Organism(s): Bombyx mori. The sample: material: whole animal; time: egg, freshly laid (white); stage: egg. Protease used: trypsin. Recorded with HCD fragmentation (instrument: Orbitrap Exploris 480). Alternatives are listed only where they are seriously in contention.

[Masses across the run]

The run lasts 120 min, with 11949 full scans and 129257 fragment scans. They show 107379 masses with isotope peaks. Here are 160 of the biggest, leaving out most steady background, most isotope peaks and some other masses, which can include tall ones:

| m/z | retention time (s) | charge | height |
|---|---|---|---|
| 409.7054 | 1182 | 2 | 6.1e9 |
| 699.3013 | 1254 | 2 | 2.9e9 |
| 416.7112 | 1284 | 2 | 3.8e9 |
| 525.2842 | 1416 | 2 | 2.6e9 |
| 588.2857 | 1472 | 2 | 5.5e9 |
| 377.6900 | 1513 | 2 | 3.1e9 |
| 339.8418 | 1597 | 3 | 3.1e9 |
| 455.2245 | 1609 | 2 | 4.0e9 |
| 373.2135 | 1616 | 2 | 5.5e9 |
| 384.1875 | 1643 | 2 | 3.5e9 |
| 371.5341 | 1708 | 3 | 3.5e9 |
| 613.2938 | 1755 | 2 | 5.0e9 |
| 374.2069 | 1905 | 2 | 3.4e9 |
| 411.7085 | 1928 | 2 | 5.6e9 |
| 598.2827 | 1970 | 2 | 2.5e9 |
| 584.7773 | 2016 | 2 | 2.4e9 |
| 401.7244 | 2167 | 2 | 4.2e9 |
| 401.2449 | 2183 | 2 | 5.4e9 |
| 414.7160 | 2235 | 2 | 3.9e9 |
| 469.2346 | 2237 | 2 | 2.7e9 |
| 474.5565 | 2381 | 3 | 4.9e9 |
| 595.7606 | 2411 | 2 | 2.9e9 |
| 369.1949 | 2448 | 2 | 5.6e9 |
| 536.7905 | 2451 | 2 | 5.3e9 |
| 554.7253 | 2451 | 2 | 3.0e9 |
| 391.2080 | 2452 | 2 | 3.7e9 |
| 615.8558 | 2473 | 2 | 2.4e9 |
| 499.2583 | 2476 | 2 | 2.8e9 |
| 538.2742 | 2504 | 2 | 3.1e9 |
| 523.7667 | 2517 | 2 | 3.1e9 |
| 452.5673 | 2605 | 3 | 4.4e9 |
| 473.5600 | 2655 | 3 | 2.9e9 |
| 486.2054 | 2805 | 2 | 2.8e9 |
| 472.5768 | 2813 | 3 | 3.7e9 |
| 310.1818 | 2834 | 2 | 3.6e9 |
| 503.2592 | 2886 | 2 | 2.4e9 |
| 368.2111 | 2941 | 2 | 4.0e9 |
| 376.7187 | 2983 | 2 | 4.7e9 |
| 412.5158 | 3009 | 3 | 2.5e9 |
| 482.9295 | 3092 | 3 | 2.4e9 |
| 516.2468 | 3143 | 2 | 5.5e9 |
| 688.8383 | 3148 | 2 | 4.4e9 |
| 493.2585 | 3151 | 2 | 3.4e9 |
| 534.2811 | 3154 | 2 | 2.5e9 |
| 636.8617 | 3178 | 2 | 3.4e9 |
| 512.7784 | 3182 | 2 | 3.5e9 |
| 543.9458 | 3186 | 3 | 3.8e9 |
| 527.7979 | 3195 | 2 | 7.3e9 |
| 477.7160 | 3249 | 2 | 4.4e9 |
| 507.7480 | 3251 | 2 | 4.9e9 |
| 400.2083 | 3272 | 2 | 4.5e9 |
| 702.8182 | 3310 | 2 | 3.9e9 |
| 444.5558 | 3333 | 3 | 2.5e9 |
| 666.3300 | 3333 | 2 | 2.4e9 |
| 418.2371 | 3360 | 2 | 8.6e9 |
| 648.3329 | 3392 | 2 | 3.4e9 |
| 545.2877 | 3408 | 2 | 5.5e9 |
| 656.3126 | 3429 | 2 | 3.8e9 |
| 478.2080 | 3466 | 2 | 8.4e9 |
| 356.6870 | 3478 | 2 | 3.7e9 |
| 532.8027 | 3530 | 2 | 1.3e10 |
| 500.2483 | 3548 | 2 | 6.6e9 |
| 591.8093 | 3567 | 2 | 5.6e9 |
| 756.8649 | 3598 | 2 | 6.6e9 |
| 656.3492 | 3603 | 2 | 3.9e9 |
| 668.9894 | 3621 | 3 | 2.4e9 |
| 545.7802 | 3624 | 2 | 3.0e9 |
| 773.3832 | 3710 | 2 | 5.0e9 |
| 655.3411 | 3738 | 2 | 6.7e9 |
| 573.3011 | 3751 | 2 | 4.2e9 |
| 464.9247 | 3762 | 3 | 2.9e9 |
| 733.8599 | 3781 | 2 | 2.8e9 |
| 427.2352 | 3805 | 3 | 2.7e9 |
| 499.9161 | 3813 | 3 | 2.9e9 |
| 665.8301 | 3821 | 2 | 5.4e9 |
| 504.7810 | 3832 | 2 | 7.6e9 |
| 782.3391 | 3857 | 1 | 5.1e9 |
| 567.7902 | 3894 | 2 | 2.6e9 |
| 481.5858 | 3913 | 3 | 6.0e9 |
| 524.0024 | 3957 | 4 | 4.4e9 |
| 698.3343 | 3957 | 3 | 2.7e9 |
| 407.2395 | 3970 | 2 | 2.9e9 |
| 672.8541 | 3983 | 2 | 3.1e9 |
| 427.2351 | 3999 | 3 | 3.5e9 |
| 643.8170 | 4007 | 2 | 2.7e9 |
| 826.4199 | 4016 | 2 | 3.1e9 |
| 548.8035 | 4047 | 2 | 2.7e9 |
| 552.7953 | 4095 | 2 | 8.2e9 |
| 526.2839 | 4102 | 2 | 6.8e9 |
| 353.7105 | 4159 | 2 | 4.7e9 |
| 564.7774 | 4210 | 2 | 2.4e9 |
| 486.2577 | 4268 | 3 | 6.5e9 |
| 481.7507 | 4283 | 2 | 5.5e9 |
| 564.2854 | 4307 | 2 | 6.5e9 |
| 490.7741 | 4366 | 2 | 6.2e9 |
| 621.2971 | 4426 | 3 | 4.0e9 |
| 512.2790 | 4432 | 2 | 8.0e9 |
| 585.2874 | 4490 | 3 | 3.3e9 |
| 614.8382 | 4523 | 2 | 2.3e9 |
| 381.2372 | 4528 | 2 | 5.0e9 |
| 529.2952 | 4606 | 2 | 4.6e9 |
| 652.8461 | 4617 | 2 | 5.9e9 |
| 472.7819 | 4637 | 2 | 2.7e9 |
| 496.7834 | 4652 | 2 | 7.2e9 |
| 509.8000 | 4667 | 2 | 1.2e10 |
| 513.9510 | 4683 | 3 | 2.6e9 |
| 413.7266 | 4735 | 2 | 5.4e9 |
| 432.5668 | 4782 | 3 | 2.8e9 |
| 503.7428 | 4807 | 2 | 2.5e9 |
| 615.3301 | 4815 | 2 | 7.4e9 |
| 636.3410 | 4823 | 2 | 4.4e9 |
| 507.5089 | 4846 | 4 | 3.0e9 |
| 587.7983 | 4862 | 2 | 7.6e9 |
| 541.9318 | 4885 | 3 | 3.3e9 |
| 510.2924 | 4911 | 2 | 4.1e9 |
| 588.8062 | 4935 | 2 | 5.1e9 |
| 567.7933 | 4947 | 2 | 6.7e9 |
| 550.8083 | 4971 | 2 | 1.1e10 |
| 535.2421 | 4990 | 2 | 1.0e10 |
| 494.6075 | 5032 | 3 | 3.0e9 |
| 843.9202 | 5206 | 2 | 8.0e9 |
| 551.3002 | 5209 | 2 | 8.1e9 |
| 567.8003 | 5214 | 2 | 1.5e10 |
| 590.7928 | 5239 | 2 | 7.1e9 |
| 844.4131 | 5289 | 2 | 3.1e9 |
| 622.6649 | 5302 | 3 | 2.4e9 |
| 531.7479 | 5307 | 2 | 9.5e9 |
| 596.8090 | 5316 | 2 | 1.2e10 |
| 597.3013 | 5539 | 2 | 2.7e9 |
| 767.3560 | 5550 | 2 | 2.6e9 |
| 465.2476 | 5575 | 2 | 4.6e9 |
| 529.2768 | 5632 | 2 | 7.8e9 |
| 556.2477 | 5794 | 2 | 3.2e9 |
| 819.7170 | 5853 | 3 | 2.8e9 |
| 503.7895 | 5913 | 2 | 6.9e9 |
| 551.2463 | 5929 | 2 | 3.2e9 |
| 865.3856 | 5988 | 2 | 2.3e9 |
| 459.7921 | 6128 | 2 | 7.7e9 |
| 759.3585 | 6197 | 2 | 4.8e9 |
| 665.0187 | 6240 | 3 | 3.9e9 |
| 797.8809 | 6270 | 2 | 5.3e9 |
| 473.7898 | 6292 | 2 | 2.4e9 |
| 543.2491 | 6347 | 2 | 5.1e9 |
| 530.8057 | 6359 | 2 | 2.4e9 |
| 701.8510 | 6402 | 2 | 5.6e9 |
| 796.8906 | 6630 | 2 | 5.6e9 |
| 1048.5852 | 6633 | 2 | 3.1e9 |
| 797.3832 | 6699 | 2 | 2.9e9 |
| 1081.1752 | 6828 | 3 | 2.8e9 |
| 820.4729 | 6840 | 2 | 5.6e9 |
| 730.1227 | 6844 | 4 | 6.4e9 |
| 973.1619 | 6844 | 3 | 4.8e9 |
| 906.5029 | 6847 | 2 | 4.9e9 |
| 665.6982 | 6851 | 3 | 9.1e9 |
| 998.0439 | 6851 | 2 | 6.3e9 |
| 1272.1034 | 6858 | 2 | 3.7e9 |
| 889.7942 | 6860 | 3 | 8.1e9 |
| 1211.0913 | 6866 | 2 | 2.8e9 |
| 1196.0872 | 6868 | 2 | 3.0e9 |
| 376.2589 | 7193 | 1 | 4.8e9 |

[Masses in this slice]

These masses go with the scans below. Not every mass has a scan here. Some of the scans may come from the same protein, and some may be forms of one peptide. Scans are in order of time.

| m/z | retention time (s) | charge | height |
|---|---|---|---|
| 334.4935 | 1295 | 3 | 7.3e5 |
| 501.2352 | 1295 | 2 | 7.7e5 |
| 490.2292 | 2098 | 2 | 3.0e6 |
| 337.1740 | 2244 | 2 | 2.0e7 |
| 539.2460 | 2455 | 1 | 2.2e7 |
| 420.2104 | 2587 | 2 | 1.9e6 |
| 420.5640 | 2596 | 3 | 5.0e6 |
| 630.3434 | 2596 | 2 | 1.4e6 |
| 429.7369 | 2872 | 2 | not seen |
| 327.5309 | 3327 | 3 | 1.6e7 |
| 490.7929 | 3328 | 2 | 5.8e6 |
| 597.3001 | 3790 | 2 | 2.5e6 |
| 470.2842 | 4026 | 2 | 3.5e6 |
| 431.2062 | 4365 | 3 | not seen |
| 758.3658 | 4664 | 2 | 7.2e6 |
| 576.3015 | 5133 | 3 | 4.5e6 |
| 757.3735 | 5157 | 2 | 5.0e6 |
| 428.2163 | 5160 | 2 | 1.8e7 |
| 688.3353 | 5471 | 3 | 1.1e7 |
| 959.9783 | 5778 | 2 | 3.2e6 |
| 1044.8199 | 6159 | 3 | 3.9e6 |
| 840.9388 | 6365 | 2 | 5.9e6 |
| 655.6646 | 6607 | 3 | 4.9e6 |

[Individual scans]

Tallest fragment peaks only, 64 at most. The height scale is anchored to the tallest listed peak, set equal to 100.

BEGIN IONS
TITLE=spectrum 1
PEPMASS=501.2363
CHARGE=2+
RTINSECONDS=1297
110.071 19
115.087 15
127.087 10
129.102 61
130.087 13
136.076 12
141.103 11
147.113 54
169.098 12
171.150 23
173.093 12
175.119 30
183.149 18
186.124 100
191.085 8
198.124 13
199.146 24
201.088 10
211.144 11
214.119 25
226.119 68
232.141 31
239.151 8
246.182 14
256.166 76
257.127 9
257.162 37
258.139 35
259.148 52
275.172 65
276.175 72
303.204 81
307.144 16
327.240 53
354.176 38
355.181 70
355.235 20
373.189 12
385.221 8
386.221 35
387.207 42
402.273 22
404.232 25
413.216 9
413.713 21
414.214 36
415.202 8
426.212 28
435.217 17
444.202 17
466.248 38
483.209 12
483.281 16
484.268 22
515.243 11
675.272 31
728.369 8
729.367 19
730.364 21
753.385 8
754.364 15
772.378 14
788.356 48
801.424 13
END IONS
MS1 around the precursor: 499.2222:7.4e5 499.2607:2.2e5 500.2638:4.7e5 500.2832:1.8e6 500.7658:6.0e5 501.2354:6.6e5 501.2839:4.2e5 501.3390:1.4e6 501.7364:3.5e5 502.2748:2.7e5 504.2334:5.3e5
Peak assignments:
110.071: Imm-H
129.102: y1-H2O
130.087: y1-NH3
147.113: y1
186.124: a2
214.119: b2
307.144: y2
444.202: y3
515.243: y4
675.272: y5
788.356: y6
Suggested sequence: NVIC(cam)AHC(cam)K
ID confidence: near certain, 99%

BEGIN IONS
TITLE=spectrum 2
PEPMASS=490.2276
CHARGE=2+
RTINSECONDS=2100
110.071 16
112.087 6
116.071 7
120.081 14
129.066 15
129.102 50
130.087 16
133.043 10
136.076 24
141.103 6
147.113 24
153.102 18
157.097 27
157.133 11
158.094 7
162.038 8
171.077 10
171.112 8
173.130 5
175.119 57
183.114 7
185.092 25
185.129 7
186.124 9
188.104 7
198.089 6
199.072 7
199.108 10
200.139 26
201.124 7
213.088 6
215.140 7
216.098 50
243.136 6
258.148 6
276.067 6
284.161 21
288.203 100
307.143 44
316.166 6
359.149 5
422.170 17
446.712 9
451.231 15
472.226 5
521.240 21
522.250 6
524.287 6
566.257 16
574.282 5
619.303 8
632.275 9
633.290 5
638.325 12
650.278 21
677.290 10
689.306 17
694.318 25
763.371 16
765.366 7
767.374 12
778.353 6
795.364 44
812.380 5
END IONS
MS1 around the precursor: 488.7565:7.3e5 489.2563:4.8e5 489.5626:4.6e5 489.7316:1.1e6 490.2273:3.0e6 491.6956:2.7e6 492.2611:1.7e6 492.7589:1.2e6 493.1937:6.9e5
Peak assignments:
112.087: Imm-R-NH3
120.081: Imm-F
157.097: a2
158.094: y1-NH3
175.119: y1
185.092: b2
258.148: a3
446.712: y7²⁺
451.231: y3
566.257: y4
677.290: y5-NH3
694.318: y5
795.364: y6
Suggested sequence: SPTQDFER
ID confidence: near certain, 99%

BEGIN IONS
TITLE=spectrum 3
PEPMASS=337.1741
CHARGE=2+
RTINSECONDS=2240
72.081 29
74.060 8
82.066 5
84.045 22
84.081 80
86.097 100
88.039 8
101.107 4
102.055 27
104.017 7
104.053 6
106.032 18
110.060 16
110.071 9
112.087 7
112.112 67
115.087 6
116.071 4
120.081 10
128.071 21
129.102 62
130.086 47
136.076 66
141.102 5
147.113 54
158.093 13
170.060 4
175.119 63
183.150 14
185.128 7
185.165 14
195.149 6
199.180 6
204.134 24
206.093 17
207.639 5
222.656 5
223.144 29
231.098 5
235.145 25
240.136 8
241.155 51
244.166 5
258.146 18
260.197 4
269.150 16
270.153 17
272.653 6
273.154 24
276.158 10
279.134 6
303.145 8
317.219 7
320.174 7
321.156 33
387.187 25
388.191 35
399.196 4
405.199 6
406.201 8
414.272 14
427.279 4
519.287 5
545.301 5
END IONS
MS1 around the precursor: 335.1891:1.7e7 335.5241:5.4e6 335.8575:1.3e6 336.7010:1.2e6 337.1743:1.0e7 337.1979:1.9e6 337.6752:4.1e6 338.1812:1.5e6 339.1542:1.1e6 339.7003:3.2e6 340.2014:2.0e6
Peak assignments: none
Suggested sequence: unassigned

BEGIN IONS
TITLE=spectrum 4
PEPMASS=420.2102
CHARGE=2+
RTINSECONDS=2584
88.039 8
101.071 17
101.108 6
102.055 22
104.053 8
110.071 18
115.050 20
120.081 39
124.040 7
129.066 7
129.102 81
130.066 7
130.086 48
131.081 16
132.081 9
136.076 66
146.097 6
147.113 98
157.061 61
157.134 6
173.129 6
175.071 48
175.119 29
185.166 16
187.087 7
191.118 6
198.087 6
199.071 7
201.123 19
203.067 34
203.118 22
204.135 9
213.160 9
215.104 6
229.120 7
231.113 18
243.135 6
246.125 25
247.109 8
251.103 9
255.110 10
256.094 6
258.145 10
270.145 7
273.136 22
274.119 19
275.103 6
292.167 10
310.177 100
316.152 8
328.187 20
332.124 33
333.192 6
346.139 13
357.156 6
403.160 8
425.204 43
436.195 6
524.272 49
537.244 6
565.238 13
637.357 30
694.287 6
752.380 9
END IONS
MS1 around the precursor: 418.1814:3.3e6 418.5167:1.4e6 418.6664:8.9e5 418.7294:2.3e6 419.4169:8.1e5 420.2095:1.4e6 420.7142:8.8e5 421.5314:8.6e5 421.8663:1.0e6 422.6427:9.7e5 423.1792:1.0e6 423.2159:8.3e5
Peak assignments:
88.039: Imm-D
101.108: Imm-K
129.102: y1-H2O
130.086: y1-NH3
136.076: Imm-Y
147.113: y1
175.071: a2
185.166: int(IV-CO)
201.123: int(DI-CO)
203.067: b2
213.160: int(IV)
215.104: int(VD)
229.120: int(DI)
292.167: y2-H2O
310.177: y2
316.152: b3
328.187: int(DIV)
425.204: y3
524.272: y4
637.357: y5
752.380: y6
Suggested sequence: SDIVDYK
ID confidence: near certain, 99%

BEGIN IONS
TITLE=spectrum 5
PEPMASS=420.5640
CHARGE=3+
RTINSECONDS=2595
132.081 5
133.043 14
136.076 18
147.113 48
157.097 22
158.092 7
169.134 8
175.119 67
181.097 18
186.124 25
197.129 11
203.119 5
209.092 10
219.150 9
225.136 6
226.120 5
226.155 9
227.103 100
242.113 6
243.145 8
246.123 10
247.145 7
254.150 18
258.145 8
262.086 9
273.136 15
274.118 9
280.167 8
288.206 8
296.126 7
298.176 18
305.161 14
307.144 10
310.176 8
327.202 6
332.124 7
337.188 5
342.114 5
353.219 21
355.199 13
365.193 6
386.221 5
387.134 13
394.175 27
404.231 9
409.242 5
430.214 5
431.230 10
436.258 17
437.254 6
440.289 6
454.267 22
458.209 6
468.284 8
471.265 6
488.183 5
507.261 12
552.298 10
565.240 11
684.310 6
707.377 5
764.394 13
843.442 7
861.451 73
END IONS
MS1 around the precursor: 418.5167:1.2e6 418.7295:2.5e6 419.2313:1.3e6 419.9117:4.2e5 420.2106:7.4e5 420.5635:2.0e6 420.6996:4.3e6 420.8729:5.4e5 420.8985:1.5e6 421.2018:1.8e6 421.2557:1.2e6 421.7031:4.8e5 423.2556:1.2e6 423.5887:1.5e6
Peak assignments:
133.043: Imm-C(cam)
147.113: y1
157.097: b2
186.124: a3
242.113: int(PGS)
243.145: int(GGK)
258.145: int(GSL)
307.144: y2
355.199: int(PGSL)
394.175: y3
431.230: y8²⁺
468.284: int(PGSLI)
507.261: y4
552.298: y11²⁺
707.377: y6
764.394: y7
843.442: y8-H2O
861.451: y8
Suggested sequence: GVGGKPGSLISC(cam)K
ID confidence: near certain, 99%

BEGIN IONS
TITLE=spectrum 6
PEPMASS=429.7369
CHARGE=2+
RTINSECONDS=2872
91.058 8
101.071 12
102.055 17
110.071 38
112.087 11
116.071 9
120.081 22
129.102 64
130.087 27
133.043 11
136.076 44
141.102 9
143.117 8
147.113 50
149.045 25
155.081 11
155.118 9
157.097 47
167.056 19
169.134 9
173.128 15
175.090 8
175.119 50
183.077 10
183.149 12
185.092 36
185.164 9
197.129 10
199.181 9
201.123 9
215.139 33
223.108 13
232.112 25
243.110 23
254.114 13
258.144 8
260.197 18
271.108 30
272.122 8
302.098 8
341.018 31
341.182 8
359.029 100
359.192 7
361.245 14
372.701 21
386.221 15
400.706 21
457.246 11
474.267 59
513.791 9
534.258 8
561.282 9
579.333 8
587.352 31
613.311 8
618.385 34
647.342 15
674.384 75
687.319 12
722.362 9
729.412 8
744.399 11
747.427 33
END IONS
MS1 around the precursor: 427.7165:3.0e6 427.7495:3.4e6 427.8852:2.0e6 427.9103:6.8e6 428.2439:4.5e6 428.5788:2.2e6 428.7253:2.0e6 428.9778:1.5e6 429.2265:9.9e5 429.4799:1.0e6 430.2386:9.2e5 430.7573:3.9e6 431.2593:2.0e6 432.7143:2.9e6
Peak assignments:
102.055: Imm-E
112.087: Imm-R-NH3
157.097: a2
175.119: y1
185.092: b2
254.114: b3-H2O
258.144: int(SIG)
272.122: b3
386.221: y7²⁺
474.267: y4
587.352: y5
674.384: y6
Suggested sequence: SPSIGIER
ID confidence: near certain, 99%

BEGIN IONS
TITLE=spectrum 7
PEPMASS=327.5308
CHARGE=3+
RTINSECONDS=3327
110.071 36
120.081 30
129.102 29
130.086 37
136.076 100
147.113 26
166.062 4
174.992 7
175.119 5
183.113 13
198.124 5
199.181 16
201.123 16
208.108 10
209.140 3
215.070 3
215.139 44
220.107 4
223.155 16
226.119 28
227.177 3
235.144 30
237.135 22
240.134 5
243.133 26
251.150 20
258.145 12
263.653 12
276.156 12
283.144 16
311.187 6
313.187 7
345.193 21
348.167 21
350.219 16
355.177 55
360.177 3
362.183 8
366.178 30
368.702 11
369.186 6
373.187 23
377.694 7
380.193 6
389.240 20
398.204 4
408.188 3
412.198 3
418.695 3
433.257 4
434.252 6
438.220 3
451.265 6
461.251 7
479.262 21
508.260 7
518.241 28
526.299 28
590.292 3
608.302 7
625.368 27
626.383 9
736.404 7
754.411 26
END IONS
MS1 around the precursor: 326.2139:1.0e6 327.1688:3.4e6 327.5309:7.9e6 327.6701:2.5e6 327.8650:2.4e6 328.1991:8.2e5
Peak assignments:
110.071: Imm-H
129.102: y1-H2O
130.086: y1-NH3
147.113: y1
199.181: a2
227.177: b2
258.145: y2-H2O
263.653: y4²⁺
276.156: y2
313.187: y5²⁺
348.167: int(EVH-H2O)
350.219: int(VHI)
362.183: int(HIE-H2O)
366.178: int(EVH)
368.702: y6-H2O²⁺
380.193: int(HIE)
389.240: y3
434.252: y7²⁺
479.262: int(LEVH)
526.299: y4
625.368: y5
736.404: y6-H2O
754.411: y6
Suggested sequence: ILEVHIEK
ID confidence: near certain, 99%

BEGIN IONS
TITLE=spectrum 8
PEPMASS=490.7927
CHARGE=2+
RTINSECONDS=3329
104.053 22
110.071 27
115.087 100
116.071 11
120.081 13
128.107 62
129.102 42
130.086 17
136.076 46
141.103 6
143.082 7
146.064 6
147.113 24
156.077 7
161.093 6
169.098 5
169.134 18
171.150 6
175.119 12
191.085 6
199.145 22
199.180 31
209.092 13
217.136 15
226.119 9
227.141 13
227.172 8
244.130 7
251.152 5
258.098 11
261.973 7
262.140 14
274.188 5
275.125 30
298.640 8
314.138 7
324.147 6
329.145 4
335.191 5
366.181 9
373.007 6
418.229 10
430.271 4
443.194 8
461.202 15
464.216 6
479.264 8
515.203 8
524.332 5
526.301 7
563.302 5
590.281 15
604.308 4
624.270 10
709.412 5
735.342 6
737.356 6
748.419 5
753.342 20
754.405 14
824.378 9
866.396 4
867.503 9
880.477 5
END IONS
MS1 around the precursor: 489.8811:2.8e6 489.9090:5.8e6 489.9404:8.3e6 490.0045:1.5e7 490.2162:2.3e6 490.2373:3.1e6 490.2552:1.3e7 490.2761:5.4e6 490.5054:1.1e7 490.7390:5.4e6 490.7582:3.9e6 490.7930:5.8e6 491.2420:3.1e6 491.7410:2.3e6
The same neutral mass as scan 7, at another charge and at about the same time. The peaks in common include that scan's b2, y1, y4 and y6.
Peak assignments:
110.071: Imm-H
129.102: y1-H2O
130.086: y1-NH3
147.113: y1
199.180: a2
227.172: b2
526.301: y4
754.405: y6
867.503: y7
Suggested sequence: ILEVHIEK
ID confidence: very likely, 90%

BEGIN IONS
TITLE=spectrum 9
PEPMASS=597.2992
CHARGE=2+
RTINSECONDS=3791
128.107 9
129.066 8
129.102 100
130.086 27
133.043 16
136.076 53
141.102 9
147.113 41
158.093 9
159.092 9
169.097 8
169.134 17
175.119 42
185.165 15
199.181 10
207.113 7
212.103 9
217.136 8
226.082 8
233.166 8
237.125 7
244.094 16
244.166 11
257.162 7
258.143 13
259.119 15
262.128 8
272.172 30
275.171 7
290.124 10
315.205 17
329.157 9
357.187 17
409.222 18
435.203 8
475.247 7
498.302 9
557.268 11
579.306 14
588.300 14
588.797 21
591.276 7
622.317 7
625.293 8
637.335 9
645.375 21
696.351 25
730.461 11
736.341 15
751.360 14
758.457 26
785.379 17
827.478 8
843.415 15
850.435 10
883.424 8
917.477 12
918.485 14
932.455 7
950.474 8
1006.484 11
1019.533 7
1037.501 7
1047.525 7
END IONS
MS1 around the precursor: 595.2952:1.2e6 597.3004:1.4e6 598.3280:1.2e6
Peak assignments:
158.093: y1-NH3
175.119: y1
329.157: b3
409.222: y3
557.268: b5
588.300: precursor-H2O²⁺
588.797: precursor-NH3²⁺
637.335: y5
785.379: b7
1037.501: y9
Suggested sequence: RGDLDIDSFR
ID confidence: likely, 80%
Not ruled out: ENVVEFAEQK at M+1 - long shot, 10%
The evidence is split between these peptides.

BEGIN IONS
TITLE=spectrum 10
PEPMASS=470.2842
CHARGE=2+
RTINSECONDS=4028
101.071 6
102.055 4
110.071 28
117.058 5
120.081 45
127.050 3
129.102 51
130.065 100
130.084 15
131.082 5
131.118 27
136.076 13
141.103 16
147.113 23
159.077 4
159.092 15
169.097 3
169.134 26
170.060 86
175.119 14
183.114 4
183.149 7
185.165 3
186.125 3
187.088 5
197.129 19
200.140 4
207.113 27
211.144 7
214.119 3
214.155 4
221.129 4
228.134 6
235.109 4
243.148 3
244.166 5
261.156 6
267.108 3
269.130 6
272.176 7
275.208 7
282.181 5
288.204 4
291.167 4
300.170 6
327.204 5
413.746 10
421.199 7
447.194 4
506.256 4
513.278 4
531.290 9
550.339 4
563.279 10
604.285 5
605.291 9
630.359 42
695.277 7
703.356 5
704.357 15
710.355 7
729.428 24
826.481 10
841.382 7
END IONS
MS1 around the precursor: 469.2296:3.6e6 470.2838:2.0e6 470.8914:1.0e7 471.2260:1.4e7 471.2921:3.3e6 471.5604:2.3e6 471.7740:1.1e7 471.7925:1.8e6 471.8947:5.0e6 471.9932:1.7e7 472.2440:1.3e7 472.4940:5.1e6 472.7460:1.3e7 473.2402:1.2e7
Peak assignments:
102.055: Imm-E
175.119: y1
183.149: a2
211.144: b2
288.204: y2
413.746: y7²⁺
513.278: y4-H2O
531.290: y4
630.359: y5
729.428: y6
826.481: y7
Suggested sequence: LPVVENIR
ID confidence: near certain, 99%

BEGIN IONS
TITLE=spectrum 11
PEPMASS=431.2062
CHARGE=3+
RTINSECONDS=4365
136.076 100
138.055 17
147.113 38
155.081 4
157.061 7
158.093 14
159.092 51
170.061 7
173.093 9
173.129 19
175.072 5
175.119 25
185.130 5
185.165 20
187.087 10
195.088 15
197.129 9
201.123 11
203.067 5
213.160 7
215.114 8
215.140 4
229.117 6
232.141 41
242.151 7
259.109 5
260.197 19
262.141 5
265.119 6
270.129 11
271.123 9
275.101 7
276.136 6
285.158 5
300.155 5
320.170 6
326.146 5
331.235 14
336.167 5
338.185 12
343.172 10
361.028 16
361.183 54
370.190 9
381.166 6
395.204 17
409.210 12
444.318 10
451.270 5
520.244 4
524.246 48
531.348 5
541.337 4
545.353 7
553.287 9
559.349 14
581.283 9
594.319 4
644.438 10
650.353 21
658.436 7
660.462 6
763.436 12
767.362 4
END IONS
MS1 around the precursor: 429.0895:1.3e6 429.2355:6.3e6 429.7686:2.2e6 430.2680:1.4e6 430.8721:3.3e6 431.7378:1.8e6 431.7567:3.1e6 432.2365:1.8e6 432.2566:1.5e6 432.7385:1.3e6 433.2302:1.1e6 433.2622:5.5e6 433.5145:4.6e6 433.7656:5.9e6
Peak assignments:
136.076: Imm-Y
158.093: y1-NH3
159.092: Imm-W
173.129: a2
175.119: y1
195.088: int(HG)
201.123: b2
215.114: y2-NH3
232.141: y2
320.170: b3-H2O
338.185: b3
343.172: y3-H2O
361.183: y3
381.166: int(HGW)
395.204: b4
524.246: y4
553.287: a5
581.283: b5
767.362: b6
Suggested sequence: SLHGWWYEGR at M+1
ID confidence: near certain, 99%

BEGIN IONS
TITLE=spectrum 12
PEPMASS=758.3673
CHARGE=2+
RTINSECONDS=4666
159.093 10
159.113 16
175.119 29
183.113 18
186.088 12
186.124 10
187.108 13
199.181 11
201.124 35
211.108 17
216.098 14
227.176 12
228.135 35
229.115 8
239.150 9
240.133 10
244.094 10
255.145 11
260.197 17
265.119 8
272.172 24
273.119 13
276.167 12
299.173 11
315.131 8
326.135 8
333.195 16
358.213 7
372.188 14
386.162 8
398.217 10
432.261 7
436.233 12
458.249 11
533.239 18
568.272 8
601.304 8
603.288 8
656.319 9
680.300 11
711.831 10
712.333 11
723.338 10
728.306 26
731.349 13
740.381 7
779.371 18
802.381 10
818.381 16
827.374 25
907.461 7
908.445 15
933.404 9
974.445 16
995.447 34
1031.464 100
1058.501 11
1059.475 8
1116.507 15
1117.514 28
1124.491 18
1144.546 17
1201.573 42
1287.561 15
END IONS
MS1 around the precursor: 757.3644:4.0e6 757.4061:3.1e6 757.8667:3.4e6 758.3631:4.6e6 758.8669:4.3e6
Peak assignments:
159.113: a2
175.119: y1
187.108: b2
228.135: int(GIG)
273.119: int(SQG)
276.167: y2
299.173: int(QGI)
372.188: b4
568.272: y4
656.319: y11-H2O²⁺
728.306: y5
827.374: y6
974.445: y7
1031.464: y8
1144.546: y9
1201.573: y10
Suggested sequence: VSQGIGFVC(cam)YETR
ID confidence: near certain, 99%

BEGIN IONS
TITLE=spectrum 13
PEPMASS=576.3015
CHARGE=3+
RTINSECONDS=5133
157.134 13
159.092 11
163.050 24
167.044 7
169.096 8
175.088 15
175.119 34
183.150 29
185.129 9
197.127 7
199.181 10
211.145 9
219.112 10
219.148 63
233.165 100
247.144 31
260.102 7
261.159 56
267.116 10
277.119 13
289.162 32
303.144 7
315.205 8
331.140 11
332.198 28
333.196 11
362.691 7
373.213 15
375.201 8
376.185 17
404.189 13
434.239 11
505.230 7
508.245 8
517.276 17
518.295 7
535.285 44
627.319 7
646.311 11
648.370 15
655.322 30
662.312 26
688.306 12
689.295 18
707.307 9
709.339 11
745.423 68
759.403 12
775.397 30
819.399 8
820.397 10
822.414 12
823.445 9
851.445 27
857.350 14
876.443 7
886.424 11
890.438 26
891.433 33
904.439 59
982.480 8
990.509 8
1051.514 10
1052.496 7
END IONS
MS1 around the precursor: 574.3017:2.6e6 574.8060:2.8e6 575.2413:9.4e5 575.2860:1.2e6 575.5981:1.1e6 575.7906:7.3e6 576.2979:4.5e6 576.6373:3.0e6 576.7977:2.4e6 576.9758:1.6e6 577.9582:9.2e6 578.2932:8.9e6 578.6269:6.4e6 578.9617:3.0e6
Peak assignments:
157.134: a2
175.119: y1
185.129: b2
373.213: y7²⁺
434.239: y4
517.276: y5-H2O
535.285: y5
648.370: y6
655.322: b6
745.423: y7
823.445: a8
851.445: b8
982.480: b9
Suggested sequence: LAEHGFPVMPITASTR
ID confidence: near certain, 99%

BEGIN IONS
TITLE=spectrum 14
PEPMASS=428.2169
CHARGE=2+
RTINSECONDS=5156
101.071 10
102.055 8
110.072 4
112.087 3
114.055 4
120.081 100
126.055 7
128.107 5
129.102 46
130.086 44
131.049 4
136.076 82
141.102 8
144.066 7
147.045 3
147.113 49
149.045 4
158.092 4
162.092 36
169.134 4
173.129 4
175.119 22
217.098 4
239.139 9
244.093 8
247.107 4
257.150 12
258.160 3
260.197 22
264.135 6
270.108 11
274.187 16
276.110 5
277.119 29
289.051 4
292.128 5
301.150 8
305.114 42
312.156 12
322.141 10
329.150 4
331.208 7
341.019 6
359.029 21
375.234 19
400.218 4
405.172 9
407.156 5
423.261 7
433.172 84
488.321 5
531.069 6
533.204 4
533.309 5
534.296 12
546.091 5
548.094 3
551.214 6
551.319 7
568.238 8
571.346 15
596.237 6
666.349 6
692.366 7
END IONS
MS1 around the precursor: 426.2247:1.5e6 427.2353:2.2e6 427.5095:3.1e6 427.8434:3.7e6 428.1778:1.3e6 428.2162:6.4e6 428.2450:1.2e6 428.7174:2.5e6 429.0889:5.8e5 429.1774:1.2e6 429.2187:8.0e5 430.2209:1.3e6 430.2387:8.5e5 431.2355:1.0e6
Peak assignments: none
Suggested sequence: none found

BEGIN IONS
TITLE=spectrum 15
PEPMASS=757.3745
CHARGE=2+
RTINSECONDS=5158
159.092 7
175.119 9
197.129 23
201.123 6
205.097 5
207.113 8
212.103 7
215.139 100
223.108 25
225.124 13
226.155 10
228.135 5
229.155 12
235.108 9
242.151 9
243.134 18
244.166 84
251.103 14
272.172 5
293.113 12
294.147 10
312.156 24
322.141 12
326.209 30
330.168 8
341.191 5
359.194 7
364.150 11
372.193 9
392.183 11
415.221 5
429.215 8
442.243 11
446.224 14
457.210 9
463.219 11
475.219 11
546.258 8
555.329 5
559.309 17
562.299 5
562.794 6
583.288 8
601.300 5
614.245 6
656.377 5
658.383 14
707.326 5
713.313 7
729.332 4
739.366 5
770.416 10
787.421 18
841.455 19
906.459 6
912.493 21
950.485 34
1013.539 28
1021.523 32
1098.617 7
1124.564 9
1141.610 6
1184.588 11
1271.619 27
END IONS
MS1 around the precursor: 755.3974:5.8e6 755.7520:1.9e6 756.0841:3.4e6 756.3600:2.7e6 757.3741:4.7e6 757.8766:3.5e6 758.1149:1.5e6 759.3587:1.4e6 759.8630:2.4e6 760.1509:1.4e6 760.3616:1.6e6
Peak assignments:
201.123: int(IS)
207.113: int(YA-CO)
215.139: a2
223.108: int(SY-CO)
225.124: b2-H2O
226.155: y2-H2O
235.108: int(YA)
243.134: b2
244.166: y2
251.103: int(SY)
293.113: int(YE)
312.156: b3-H2O
322.141: int(SYA)
330.168: b3
359.194: y3
364.150: int(AYE)
392.183: int(YEV)
415.221: int(VLSD)
446.224: y4
463.219: int(AYEV)
475.219: b4-H2O
546.258: b5-H2O
559.309: y5
658.383: y6
787.421: y7
950.485: y8
1021.523: y9
1184.588: y10
1271.619: y11
Suggested sequence: EISYAYEVLSDPK
ID confidence: near certain, 99%

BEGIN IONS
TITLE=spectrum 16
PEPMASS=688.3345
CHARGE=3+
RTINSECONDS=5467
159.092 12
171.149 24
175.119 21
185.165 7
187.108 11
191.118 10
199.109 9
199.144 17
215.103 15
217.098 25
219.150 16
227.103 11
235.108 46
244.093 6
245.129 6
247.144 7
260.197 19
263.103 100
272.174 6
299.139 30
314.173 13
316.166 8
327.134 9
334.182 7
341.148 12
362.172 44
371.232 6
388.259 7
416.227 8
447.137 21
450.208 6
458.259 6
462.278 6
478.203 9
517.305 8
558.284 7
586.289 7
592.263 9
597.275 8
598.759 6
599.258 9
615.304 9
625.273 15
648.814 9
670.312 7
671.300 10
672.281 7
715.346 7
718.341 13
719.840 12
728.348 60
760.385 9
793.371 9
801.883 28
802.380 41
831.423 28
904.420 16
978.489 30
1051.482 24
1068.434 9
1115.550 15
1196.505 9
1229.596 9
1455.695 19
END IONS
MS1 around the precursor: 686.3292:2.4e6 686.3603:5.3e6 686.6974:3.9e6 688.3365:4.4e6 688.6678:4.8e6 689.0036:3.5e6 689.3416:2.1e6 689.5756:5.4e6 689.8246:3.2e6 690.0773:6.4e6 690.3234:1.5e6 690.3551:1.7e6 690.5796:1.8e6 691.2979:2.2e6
Peak assignments:
171.149: int(VV-CO)
187.108: int(DV-CO)
199.109: int(PE-CO)
199.144: int(VV)
215.103: int(DV)
219.150: int(VF-CO)
227.103: int(PE)
235.108: a2
244.093: int(EN)
245.129: int(FP)
247.144: int(VF)
260.197: y2
263.103: b2
314.173: int(DVV)
341.148: int(PEN)
362.172: b3
371.232: y3-NH3
388.259: y3
478.203: int(PENH)
517.305: y4
558.284: y9²⁺
615.304: y10²⁺
625.273: int(PENHF)
719.840: y12-NH3²⁺
728.348: y12²⁺
760.385: y6
793.371: y13-NH3²⁺
801.883: y13²⁺
802.380: y13²⁺ isotope
831.423: y7
978.489: y8
1115.550: y9
1229.596: y10
1455.695: y12
Suggested sequence: FDVVFPENHFANEEQLK
ID confidence: near certain, 99%

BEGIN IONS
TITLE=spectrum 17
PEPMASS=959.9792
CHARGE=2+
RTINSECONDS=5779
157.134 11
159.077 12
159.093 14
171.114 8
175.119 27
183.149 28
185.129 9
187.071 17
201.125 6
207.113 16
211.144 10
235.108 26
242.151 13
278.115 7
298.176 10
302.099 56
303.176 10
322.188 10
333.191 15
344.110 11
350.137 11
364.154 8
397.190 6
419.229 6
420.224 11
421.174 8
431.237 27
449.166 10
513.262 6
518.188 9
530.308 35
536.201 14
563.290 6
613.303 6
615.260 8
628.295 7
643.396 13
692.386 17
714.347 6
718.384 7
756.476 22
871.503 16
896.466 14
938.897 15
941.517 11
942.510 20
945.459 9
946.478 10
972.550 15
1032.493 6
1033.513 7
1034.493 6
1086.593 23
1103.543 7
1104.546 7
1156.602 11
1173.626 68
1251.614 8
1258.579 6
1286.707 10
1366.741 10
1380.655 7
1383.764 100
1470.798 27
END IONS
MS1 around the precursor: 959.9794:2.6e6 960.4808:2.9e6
Peak assignments:
159.077: a2
175.119: y1
183.149: int(PI-CO)
187.071: b2
201.125: int(IS)
207.113: int(FS-CO)
211.144: int(PI)
235.108: int(FS)
298.176: int(SPI)
302.099: b3
303.176: y2
350.137: int(DFS)
421.174: a4
431.237: y3
449.166: b4
518.188: b5-H2O
530.308: y4
536.201: b5
628.295: int(PISNTD)
643.396: y5
692.386: y12²⁺
756.476: y6
871.503: y7
972.550: y8
1086.593: y9
1156.602: y10-NH3
1173.626: y10
1286.707: y11
1366.741: y12-NH3
1383.764: y12
1470.798: y13
Suggested sequence: DADFSPISNTDLIVQQR
ID confidence: near certain, 99%

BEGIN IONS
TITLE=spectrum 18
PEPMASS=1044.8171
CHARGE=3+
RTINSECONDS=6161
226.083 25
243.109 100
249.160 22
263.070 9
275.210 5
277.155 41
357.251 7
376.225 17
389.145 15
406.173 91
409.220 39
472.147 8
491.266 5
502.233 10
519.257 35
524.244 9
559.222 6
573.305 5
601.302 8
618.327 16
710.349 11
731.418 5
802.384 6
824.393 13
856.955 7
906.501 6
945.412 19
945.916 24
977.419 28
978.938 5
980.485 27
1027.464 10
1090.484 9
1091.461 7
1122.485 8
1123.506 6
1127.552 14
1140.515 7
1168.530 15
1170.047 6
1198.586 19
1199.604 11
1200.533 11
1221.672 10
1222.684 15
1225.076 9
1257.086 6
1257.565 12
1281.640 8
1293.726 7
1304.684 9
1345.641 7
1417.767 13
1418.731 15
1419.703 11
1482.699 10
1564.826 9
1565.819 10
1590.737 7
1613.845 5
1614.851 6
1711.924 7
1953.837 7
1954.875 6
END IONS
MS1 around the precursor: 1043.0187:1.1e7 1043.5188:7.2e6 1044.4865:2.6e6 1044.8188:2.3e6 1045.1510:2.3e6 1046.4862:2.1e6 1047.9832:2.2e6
Peak assignments: none
Suggested sequence: no confident match

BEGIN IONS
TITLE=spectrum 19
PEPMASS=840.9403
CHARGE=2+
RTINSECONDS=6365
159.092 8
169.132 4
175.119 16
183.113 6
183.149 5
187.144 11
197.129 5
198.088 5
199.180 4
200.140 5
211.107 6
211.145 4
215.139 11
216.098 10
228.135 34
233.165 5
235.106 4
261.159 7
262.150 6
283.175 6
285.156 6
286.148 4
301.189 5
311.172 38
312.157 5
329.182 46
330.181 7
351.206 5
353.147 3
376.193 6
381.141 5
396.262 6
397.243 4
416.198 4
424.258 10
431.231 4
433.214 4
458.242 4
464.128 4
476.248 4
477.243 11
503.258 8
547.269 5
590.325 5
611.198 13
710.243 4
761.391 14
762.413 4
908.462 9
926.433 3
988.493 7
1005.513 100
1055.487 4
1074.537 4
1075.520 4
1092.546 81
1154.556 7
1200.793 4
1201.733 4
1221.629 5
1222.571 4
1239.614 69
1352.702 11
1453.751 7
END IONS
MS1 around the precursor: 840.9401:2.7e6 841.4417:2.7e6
Peak assignments:
175.119: y1
187.144: int(TL-CO)
197.129: int(TL-H2O)
198.088: int(NT-H2O)
200.140: a2
211.107: b2-NH3
215.139: int(TL)
216.098: int(NT)
228.135: b2
233.165: int(LF-CO)
235.106: int(FS)
261.159: int(LF)
262.150: y2
285.156: int(GNI)
301.189: a3
311.172: b3-H2O
312.157: b3-NH3
329.182: b3
376.193: y3
424.258: b4-H2O
476.248: int(NTLF)
477.243: y4
503.258: y9²⁺
590.325: y5
761.391: y7
908.462: y8
988.493: y9-NH3
1005.513: y9
1074.537: b10-NH3
1075.520: y10-NH3
1092.546: y10
1239.614: y11
1352.702: y12
1453.751: y13
Suggested sequence: LNTLFSPFGNITNSR
ID confidence: near certain, 99%

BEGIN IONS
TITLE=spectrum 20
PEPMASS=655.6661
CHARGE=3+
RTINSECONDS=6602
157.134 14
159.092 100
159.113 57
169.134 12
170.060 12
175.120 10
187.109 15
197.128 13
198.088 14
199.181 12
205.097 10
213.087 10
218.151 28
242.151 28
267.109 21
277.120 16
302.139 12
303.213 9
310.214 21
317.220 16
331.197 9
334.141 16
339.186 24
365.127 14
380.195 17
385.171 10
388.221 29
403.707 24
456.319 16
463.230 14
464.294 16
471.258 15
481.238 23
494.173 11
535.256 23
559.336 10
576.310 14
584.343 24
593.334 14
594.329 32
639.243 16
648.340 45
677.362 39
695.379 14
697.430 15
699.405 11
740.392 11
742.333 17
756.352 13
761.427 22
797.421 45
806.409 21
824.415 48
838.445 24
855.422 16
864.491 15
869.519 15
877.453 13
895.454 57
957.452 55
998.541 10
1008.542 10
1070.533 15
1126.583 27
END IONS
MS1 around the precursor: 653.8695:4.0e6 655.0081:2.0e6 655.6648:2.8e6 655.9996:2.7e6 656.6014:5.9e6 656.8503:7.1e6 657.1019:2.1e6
Peak assignments:
159.113: y3²⁺
205.097: int(GF)
218.151: y2
267.109: b2
277.120: int(FE)
317.220: y3
334.141: int(GFE)
339.186: b6-H2O²⁺
365.127: int(C(cam)GF)
380.195: b3
403.707: b7-H2O²⁺
463.230: b4-H2O
464.294: y4
481.238: b4
494.173: int(C(cam)GFE)
576.310: b5-H2O
593.334: y5
594.329: b5
677.362: b6-H2O
695.379: b6
740.392: y6
797.421: y7
806.409: b7-H2O
824.415: b7
877.453: b8-H2O
895.454: b8
957.452: y8
1008.542: b9
1070.533: y9
Suggested sequence: HEITLTEALC(cam)GFEFVAK
ID confidence: near certain, 99%

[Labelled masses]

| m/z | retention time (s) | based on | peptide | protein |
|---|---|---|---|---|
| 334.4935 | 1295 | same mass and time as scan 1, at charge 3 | NVIC(cam)AHC(cam)K | DnaJ-1 (C7AQY9) |
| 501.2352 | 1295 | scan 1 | NVIC(cam)AHC(cam)K | DnaJ-1 (C7AQY9) |
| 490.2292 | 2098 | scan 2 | SPTQDFER | Uncharacterized protein (A0A8R2AVS8) |
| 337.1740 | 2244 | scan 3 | unknown | - |
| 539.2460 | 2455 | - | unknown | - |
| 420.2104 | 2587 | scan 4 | SDIVDYK | LEM domain-containing protein (A0A8R2LXJ7) |
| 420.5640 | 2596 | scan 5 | GVGGKPGSLISC(cam)K | DnaJ-1 (C7AQY9) |
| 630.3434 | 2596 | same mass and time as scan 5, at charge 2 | GVGGKPGSLISC(cam)K | DnaJ-1 (C7AQY9) |
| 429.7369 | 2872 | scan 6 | SPSIGIER | Uncharacterized protein (A0A8R2AVS8) |
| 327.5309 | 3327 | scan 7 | ILEVHIEK | DnaJ-1 (C7AQY9) |
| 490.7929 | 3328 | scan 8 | ILEVHIEK | DnaJ-1 (C7AQY9) |
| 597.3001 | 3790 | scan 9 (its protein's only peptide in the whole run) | RGDLDIDSFR (uncertain) | Solute carrier family 12 member 8 (A0A8R1WMM4), if the peptide is right (rests on one peptide) |
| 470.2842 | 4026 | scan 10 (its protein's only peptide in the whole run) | LPVVENIR | Ommochrome-binding protein-like (A0A8R2AJ16) (rests on one peptide) |
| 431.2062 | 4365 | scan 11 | SLHGWWYEGR at M+1 | LEM domain-containing protein (A0A8R2LXJ7) |
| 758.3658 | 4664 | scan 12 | VSQGIGFVC(cam)YETR | RRM domain-containing protein (A0A8R2R432) |
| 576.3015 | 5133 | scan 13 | LAEHGFPVMPITASTR | LEM domain-containing protein (A0A8R2LXJ7) |
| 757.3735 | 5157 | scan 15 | EISYAYEVLSDPK | DnaJ-1 (C7AQY9) |
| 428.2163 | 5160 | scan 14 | unknown | - |
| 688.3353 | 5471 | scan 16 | FDVVFPENHFANEEQLK | DnaJ-1 (C7AQY9) |
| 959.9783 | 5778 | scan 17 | DADFSPISNTDLIVQQR | LEM domain-containing protein (A0A8R2LXJ7) |
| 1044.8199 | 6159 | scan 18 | unknown | - |
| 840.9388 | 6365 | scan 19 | LNTLFSPFGNITNSR | RRM domain-containing protein (A0A8R2R432) |
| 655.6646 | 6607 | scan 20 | HEITLTEALC(cam)GFEFVAK | DnaJ-1 (C7AQY9) |

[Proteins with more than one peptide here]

- Scans 1, 5, 7, 8, 15, 16 and 20: 6 peptides of DnaJ-1 (C7AQY9). These scans cover residues 46-58, 138-158, 214-221, 269-285 and 331-347 of its 408 residues.
- Scans 2 and 6: 2 peptides of Uncharacterized protein (101740936, A0A8R2AVS8). These scans cover residues 89-96 and 247-254 of its 423 residues.
- Scans 4, 11, 13 and 17: 4 peptides of LEM domain-containing protein (101739908, A0A8R2LXJ7). These scans cover residues 17-32, 317-323, 479-495 and 729-738 of its 775 residues.
- Scans 12 and 19: 2 peptides of RRM domain-containing protein (A0A8R2R432). These scans cover residues 121-148 of its 375 residues.